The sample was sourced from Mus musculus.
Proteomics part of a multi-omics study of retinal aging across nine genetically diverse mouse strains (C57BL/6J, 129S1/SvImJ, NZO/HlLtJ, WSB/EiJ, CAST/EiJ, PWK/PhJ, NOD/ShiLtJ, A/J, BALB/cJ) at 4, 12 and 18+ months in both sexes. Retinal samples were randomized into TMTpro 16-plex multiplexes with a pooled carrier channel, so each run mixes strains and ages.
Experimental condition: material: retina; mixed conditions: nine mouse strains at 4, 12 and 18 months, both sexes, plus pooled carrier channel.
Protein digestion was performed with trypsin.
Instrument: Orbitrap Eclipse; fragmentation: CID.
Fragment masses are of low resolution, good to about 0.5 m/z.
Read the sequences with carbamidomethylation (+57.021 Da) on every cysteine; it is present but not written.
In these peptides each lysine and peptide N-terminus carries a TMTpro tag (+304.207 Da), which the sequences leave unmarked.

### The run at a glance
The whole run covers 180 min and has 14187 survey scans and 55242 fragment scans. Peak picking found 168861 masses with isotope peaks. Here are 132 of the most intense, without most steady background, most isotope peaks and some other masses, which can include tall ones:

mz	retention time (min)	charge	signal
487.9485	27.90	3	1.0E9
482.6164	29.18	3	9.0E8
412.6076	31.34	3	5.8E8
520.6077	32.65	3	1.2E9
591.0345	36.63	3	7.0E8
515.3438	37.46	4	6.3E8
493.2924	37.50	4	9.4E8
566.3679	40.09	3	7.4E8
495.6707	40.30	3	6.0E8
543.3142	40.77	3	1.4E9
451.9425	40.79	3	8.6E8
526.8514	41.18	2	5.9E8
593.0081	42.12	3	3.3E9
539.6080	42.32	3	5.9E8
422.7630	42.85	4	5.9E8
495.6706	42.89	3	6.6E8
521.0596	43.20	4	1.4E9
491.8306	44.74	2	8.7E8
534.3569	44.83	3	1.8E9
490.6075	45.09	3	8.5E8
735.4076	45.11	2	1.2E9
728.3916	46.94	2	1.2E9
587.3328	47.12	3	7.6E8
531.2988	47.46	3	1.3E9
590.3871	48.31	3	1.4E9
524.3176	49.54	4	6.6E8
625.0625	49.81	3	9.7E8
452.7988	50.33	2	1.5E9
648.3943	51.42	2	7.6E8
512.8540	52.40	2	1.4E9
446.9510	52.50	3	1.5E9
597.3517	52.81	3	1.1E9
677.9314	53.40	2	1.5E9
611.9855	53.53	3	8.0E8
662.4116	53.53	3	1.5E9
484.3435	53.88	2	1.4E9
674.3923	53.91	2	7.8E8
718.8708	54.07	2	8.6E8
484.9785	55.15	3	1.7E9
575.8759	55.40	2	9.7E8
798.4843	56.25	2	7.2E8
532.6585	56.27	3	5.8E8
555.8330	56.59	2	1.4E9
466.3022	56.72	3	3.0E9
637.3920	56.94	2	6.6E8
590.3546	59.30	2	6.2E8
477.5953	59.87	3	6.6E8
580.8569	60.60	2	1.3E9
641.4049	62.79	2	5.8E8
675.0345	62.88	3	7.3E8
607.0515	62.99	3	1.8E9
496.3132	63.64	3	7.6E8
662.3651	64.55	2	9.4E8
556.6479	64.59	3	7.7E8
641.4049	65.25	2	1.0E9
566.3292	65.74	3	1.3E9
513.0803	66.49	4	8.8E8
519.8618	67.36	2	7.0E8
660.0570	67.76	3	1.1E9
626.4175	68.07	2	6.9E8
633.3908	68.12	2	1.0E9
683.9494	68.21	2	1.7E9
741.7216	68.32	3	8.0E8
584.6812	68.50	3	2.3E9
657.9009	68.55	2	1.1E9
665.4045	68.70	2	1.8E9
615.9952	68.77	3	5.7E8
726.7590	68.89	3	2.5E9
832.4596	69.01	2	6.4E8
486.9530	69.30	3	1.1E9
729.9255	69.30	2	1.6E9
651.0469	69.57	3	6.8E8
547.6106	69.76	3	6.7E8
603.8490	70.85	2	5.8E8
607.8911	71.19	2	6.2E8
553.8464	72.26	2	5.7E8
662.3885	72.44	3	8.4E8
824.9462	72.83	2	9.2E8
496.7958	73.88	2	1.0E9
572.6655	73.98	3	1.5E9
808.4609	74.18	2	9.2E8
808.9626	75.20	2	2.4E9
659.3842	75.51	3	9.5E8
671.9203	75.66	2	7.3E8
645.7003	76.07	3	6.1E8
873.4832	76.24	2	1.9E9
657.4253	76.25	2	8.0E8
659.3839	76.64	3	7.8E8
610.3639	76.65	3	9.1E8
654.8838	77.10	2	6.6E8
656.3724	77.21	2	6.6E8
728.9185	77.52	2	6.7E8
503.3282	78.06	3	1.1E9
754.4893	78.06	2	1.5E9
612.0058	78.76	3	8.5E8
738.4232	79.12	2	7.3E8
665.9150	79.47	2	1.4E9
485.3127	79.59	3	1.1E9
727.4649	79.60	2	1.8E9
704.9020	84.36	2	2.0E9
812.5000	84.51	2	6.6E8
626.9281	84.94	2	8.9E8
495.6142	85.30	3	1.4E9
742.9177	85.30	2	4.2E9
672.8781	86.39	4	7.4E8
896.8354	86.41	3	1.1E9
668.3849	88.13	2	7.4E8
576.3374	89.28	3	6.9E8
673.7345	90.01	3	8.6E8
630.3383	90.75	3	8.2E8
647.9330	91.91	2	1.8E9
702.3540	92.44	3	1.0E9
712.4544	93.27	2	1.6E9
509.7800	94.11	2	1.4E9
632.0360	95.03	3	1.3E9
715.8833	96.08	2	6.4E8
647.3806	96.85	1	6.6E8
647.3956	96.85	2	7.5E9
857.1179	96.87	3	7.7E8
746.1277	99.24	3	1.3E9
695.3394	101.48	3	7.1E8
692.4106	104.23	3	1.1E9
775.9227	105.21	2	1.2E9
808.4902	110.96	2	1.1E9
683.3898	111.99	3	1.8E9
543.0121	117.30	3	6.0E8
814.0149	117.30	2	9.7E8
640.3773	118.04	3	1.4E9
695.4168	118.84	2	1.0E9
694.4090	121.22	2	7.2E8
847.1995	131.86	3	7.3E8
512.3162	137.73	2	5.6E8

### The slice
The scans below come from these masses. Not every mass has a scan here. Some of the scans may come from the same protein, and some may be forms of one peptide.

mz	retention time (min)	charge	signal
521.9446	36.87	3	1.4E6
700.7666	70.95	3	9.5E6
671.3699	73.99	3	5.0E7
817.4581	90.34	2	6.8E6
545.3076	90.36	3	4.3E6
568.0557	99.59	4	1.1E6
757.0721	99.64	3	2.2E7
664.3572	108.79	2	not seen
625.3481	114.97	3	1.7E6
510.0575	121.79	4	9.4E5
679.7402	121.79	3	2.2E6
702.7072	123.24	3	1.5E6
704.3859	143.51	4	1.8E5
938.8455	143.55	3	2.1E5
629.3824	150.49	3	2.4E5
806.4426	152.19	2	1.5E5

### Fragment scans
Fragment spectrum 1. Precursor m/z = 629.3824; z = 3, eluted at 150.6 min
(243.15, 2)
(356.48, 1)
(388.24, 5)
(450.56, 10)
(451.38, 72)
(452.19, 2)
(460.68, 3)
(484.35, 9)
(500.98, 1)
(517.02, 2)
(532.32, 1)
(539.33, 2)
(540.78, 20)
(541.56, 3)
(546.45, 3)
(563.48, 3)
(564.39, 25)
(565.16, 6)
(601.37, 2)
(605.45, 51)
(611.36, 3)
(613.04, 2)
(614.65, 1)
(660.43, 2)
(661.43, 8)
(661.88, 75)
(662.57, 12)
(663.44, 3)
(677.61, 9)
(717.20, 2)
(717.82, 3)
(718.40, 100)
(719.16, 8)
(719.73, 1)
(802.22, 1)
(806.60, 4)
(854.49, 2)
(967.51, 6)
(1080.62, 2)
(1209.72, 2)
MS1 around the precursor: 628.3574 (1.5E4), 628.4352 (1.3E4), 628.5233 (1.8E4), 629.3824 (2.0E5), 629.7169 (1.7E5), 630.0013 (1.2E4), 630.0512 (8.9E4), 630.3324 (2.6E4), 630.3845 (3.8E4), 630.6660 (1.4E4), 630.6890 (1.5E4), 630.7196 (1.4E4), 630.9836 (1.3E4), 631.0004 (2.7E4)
Peak assignments: 451.38 = y1 +K, 564.39 = y2 +L, 677.61 = y3 +L, 806.60 = y4 +E, 460.68 = y5²⁺ +L, 854.49 = b4, 967.51 = b5 +L, 484.35 = b5²⁺, 1080.62 = b6 +L, 540.78 = b6²⁺, 1209.72 = b7 +E, 605.45 = b7²⁺, 661.88 = b8²⁺ +L, 718.40 = b9²⁺ +L, 546.45 = y2-H2O, 452.19 = y1+i
Peptide: ICFELLELLK (prob. 0.98)
Protein: Splicing factor 3B subunit 1 (Sf3b1, Q99NB9)

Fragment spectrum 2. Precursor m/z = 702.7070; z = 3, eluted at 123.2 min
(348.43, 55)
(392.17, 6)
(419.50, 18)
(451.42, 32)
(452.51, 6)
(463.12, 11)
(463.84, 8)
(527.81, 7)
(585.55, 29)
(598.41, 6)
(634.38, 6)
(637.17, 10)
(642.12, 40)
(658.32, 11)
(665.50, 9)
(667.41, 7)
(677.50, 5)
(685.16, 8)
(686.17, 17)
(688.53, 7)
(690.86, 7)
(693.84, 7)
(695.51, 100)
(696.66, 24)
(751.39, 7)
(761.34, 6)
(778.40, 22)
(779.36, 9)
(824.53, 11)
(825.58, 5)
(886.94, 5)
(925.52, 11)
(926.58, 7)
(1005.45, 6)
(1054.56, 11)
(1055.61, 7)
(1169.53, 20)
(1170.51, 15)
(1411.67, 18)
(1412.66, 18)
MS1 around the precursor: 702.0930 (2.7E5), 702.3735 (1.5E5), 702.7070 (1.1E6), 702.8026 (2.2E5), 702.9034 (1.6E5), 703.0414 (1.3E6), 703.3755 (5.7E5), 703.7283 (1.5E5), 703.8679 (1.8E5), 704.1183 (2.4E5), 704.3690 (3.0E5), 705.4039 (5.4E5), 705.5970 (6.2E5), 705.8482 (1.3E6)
Peak assignments: 451.42 = y1 +K, 598.41 = y2 +F, 695.51 = y3 +P, 348.43 = y3²⁺, 824.53 = y4 +E, 778.40 = b4, 925.52 = b5 +F, 1054.56 = b6 +E, 527.81 = b6²⁺, 1169.53 = b7 +D, 585.55 = b7²⁺, 642.12 = b8²⁺ +L, 1411.67 = b9 +E, 677.50 = y3-H2O, 761.34 = b4-NH3, 452.51 = y1+i, 696.66 = y3+i, 779.36 = b4+i, 825.58 = y4+i, 926.58 = b5+i, 1055.61 = b6+i, 1170.51 = b7+i, 1412.66 = b9+i
Peptide: NPDFFEDLEPFK (prob. 0.99)
Protein: Calnexin (Canx, P35564)

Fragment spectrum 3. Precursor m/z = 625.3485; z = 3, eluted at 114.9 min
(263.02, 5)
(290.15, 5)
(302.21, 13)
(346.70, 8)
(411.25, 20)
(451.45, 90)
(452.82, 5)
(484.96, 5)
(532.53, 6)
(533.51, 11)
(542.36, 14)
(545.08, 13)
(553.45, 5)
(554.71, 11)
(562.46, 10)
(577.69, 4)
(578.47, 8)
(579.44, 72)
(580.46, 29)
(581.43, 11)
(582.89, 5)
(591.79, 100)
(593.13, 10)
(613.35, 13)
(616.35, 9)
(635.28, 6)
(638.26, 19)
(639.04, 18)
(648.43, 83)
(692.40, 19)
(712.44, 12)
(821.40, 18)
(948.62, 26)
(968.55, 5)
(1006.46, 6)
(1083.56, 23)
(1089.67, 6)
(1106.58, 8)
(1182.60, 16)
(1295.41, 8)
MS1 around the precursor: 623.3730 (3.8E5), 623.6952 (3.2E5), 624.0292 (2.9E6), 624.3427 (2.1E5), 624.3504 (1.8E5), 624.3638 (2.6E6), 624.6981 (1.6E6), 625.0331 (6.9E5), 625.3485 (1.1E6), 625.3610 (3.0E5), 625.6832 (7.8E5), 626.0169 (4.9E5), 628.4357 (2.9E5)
Peak assignments: 451.45 = y1 +K, 579.44 = y2 +Q, 346.70 = y3²⁺ +L, 578.47 = b3 +DAS, 635.28 = b4 +G, 821.40 = b5 +W, 411.25 = b5²⁺, 968.55 = b6 +F, 484.96 = b6²⁺, 1083.56 = b7 +D, 542.36 = b7²⁺, 1182.60 = b8 +V, 591.79 = b8²⁺, 648.43 = b9²⁺ +L, 712.44 = b10²⁺ +Q, 562.46 = y2-NH3, 533.51 = b7-H2O²⁺, 582.89 = b8-H2O²⁺, 692.40 = y3 or y9²⁺, 580.46 = y2+i
Peptide: DASGWFDVLQK (prob. 0.99)
Protein: Huntingtin (Htt, P42859)

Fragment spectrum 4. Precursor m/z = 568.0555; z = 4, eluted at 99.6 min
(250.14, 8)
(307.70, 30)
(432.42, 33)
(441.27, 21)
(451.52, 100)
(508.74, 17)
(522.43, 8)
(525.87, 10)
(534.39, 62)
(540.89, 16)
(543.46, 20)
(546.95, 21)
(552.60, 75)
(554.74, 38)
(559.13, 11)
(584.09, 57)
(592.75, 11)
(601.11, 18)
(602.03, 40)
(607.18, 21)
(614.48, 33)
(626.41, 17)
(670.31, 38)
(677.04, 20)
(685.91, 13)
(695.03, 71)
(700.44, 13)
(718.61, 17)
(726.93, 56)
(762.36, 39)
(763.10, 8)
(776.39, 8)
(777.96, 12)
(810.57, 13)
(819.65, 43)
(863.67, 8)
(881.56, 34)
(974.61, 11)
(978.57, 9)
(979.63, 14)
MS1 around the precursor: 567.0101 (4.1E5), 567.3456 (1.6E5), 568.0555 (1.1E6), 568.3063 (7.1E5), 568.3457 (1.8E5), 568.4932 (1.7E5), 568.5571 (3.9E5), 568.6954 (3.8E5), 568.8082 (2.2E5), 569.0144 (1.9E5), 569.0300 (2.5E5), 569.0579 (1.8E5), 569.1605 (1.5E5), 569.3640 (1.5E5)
Peak assignments: 451.52 = y1 +K, 614.48 = y2 +Y, 552.60 = y7²⁺, 602.03 = y8²⁺ +V, 695.03 = y9²⁺ +W, 776.39 = y10²⁺ +Y, 718.61 = b4, 881.56 = b5 +Y, 584.09 = b7²⁺ +WV, 677.04 = b9²⁺ +GE, 777.96 = b11²⁺ +DS, 543.46 = y7-H2O²⁺, 700.44 = b4-H2O, 863.67 = b5-H2O, 819.65 = b12-H2O²⁺ or y11²⁺
Peptide: VLNSYWVGEDSTYK (prob. 0.99)
Protein: Large ribosomal subunit protein eL15 (Rpl15, Q9CZM2)

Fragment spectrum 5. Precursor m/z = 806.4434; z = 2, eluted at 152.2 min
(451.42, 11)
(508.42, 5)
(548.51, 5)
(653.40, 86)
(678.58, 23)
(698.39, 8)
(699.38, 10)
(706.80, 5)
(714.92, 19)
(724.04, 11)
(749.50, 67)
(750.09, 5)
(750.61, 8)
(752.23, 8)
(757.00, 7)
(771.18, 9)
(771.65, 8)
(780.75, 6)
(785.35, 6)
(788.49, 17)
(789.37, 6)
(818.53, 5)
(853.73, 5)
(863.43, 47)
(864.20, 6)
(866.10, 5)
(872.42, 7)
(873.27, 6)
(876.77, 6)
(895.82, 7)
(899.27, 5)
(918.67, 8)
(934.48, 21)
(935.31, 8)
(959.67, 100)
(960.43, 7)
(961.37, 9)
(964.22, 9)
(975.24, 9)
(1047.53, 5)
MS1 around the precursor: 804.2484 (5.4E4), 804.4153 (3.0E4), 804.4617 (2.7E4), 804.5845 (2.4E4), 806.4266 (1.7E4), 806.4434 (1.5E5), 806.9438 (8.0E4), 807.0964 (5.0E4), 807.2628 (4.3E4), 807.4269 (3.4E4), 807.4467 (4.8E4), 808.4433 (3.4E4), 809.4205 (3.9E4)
Peak assignments: 653.40 = y5, 863.43 = y7 +PL, 934.48 = y8 +A, 1047.53 = y9 +L, 678.58 = b3 +LFL, 749.50 = b4 +A, 959.67 = b6 +PL, 935.31 = y8+i
Peptide: LFLAPLPCTEF (prob. 0.80)
Protein: Arf-GAP with GTPase, ANK repeat and PH domain-containing protein 1 (Agap1, Q8BXK8), if the peptide is right

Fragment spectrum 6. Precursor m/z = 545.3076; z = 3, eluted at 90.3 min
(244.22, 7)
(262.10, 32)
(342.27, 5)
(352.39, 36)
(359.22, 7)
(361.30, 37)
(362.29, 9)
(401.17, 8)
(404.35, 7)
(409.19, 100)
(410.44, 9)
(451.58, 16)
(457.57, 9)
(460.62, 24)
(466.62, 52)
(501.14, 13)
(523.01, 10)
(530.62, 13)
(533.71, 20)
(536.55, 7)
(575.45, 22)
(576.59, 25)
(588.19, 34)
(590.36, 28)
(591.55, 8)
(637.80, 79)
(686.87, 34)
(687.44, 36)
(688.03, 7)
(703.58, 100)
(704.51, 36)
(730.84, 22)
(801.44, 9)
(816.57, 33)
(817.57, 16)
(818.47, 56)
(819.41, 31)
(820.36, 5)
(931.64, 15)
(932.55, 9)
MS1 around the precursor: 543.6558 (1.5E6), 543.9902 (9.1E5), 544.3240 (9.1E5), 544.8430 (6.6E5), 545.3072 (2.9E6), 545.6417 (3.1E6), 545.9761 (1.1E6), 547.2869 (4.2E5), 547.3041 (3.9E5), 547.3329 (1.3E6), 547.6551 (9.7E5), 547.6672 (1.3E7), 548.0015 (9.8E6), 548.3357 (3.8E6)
Peak assignments: 262.10 = y2 +SR, 361.30 = y3 +V, 460.62 = y4 +V, 575.45 = y5 +D, 352.39 = y6²⁺ +Q, 818.47 = y7 +D, 523.01 = y9²⁺ +LL, 404.35 = b1 +V, 590.36 = b3 +GE, 816.57 = b5 +LL, 530.62 = b7²⁺ +DQ, 588.19 = b8²⁺ +D, 637.80 = b9²⁺ +V, 686.87 = b10²⁺ +V, 730.84 = b11²⁺ +S, 244.22 = y2-H2O, 801.44 = y7-NH3, 457.57 = b6-H2O²⁺ or y8-H2O²⁺, 466.62 = y8²⁺ or b6²⁺, 703.58 = b4 or y6, 931.64 = b6 or y8, 362.29 = y3+i, 591.55 = b3+i, 817.57 = b5+i, 819.41 = y7+i
Peptide: VGELLDQDVVSR (prob. 0.99)
Protein: ADP-ribosylhydrolase ARH3 (Adprs, Q8CG72)

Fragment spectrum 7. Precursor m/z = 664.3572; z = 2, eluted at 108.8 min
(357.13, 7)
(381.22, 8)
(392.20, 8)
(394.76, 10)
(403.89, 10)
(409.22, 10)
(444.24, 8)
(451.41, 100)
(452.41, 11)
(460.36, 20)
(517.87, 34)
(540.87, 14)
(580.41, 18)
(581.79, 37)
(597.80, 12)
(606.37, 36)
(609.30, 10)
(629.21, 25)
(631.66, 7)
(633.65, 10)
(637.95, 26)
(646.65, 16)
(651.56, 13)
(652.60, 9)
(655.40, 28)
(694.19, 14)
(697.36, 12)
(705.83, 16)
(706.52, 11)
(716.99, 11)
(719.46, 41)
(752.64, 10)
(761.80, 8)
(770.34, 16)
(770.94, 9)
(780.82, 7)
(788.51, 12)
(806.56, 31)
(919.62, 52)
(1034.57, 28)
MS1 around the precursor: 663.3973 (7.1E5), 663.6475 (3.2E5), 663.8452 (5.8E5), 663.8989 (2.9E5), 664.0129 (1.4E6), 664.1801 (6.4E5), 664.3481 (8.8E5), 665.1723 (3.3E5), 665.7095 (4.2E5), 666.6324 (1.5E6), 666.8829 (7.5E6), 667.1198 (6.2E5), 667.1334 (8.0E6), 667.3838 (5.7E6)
Peak assignments: 409.22 = y3 +DQF, 609.30 = y5 +SL, 606.37 = b3 +TAE, 719.46 = b4 +L, 806.56 = b5 +S, 919.62 = b6 +L, 1034.57 = b7 +D, 392.20 = y3-NH3, 788.51 = b5-H2O, 655.40 = precursor-H2O²⁺
Peptide: TAELSLDQF (prob. 0.99)
Protein: Calnexin (Canx, P35564)

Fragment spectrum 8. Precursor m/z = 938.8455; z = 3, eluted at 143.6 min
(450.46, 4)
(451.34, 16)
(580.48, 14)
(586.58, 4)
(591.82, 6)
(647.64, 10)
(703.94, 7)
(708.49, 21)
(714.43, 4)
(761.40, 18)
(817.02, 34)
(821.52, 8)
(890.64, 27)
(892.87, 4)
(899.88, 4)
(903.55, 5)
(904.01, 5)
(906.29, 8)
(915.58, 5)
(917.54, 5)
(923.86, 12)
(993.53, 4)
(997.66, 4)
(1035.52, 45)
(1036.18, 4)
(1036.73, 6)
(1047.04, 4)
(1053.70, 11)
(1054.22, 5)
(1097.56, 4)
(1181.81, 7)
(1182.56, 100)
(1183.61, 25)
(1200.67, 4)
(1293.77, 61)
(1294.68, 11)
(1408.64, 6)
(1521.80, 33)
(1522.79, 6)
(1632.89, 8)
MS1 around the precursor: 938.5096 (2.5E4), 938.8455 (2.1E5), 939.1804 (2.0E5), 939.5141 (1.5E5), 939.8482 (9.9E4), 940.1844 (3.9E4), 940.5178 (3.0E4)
Peak assignments: 451.34 = y1 +K, 580.48 = y2 +E, 708.49 = y3 +Q, 821.52 = y4 +L, 1097.56 = y6 +EF, 1293.77 = y8 +PV, 647.64 = y8²⁺, 703.94 = y9²⁺ +I, 1632.89 = y11 +PE, 817.02 = y11²⁺, 890.64 = y12²⁺ +F, 1035.52 = b8, 591.82 = b9²⁺ +F, 1408.64 = b11 +PE, 1521.80 = b12 +I, 761.40 = b12²⁺, 923.86 = b15²⁺ +PVE, 997.66 = b16²⁺ +F, 1054.22 = b17²⁺ +L, 1182.56 = b9 or b19²⁺, 1294.68 = y8+i, 1522.79 = b12+i
Peptide: PGGDFGTVFPEIPVEFLQEK (prob. 0.90)
Protein: Huntingtin (Htt, P42859)

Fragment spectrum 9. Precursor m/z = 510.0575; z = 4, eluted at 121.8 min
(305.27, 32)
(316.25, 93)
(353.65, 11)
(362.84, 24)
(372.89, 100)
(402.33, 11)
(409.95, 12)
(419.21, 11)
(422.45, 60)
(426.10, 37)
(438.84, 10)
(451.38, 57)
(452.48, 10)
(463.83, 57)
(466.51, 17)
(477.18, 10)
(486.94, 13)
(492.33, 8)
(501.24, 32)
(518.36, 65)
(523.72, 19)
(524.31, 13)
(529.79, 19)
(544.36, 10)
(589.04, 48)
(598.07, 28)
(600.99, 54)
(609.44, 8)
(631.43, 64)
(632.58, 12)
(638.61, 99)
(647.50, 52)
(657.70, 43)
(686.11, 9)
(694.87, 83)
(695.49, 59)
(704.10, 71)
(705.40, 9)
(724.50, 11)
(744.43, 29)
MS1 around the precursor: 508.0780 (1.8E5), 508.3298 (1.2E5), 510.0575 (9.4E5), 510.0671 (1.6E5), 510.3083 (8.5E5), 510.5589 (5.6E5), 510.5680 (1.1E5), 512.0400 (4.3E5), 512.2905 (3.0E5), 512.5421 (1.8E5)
Peak assignments: 451.38 = y1 +K, 609.44 = y3 +TG, 724.50 = y4 +D, 362.84 = y4²⁺, 598.07 = y8²⁺, 647.50 = y9²⁺ +V, 704.10 = y10²⁺ +I, 419.21 = b1 +N, 518.36 = b2 +V, 631.43 = b3 +L, 744.43 = b4 +I, 486.94 = b6²⁺ +VE, 544.36 = b7²⁺ +D, 600.99 = b8²⁺ +I, 657.70 = b9²⁺ +I, 452.48 = y1+i, 632.58 = b3+i
Peptide: NVLIVEDIIDTGK (prob. 0.99)
Protein: Hypoxanthine-guanine phosphoribosyltransferase (Hprt1, P00493)

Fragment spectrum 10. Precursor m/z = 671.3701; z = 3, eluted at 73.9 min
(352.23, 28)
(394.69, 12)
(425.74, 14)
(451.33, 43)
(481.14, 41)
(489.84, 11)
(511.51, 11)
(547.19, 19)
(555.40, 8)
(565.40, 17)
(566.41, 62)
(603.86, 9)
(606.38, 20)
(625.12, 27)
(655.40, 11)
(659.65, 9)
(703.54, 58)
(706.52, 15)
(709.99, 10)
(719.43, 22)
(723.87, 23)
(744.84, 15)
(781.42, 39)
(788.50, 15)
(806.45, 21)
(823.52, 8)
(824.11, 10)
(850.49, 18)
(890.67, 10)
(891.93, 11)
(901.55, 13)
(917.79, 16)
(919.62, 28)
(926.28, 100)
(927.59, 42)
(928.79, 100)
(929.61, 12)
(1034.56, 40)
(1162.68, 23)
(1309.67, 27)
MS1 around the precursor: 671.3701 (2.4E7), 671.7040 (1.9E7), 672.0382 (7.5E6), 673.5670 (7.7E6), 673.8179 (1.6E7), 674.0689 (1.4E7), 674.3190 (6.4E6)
Relative to scan 7, the neutral mass is about 684.39 Da heavier. Recurring here: scan 7's b3, b4, b5, b6 and b7.
Peak assignments: 451.33 = y1 +K, 566.41 = y2 +D, 703.54 = y3 +H, 352.23 = y3²⁺, 850.49 = y4 +F, 425.74 = y4²⁺, 489.84 = y5²⁺ +Q, 547.19 = y6²⁺ +D, 603.86 = y7²⁺ +L, 606.38 = b3 +TAE, 719.43 = b4 +L, 806.45 = b5 +S, 919.62 = b6 +L, 1034.56 = b7 +D, 1162.68 = b8 +Q, 1309.67 = b9 +F, 655.40 = b9²⁺, 723.87 = b10²⁺ +H, 781.42 = b11²⁺ +D, 788.50 = b5-H2O, 901.55 = b6-H2O
Peptide: TAELSLDQFHDK (prob. 0.99)
Protein: Calnexin (Canx, P35564)

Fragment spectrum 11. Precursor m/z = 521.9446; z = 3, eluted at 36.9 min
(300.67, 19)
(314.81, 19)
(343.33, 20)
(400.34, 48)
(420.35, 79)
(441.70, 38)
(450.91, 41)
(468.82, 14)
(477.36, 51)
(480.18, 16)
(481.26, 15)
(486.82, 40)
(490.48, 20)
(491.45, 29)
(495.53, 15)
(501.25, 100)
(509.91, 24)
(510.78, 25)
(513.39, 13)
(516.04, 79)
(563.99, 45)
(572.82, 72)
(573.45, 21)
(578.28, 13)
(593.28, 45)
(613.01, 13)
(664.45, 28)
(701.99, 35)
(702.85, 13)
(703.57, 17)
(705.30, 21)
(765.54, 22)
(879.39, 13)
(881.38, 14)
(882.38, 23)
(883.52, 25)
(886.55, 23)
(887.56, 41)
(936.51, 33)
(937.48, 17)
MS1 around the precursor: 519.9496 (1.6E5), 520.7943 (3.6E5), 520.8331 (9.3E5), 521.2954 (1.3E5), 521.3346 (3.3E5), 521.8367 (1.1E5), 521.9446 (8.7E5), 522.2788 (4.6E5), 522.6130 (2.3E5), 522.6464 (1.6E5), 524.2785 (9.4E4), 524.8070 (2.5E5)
Peak assignments: 593.28 = y5, 664.45 = y6 +A, 765.54 = y7 +T, 936.51 = y9 +GN, 468.82 = y9²⁺, 572.82 = y11²⁺ +AH, 420.35 = b1 +D, 491.45 = b2 +A, 314.81 = b3²⁺ +H, 343.33 = b4²⁺ +G, 400.34 = b5²⁺ +N, 450.91 = b6²⁺ +T, 578.28 = b9²⁺ +ALA, 883.52 = b6-NH3, 477.36 = b7-H2O²⁺, 516.04 = precursor-H2O³⁺, 937.48 = y9+i
Peptide: DAHGNTALAYAR (prob. 0.99)
Protein: Arf-GAP with GTPase, ANK repeat and PH domain-containing protein 1 (Agap1, Q8BXK8)

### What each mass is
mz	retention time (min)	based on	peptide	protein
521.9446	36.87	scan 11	DAHGNTALAYAR	Agap1
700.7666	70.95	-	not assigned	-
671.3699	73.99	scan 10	TAELSLDQFHDK	Canx
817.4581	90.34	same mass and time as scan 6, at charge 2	VGELLDQDVVSR	Adprs
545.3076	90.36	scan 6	VGELLDQDVVSR	Adprs
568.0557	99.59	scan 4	VLNSYWVGEDSTYK	Rpl15
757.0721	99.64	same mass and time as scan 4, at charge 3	VLNSYWVGEDSTYK	Rpl15
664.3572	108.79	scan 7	TAELSLDQF	Canx
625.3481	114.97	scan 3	DASGWFDVLQK	Htt
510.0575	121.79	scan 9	NVLIVEDIIDTGK	Hprt1
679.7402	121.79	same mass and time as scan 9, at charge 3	NVLIVEDIIDTGK	Hprt1
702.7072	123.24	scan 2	NPDFFEDLEPFK	Canx
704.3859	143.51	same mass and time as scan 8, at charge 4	PGGDFGTVFPEIPVEFLQEK	Htt
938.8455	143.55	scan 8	PGGDFGTVFPEIPVEFLQEK	Htt
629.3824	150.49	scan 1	ICFELLELLK	Sf3b1
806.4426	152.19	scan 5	LFLAPLPCTEF (uncertain)	Agap1, if the peptide is right

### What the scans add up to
- Scans 2, 7 and 10: 3 peptides of Calnexin (Canx, P35564). These scans cover residues 172-183 and 405-416 of its 591 residues.
- Scans 3 and 8: 2 peptides of Huntingtin (Htt, P42859). These scans cover residues 1366-1376 and 2401-2420 of its 3119 residues.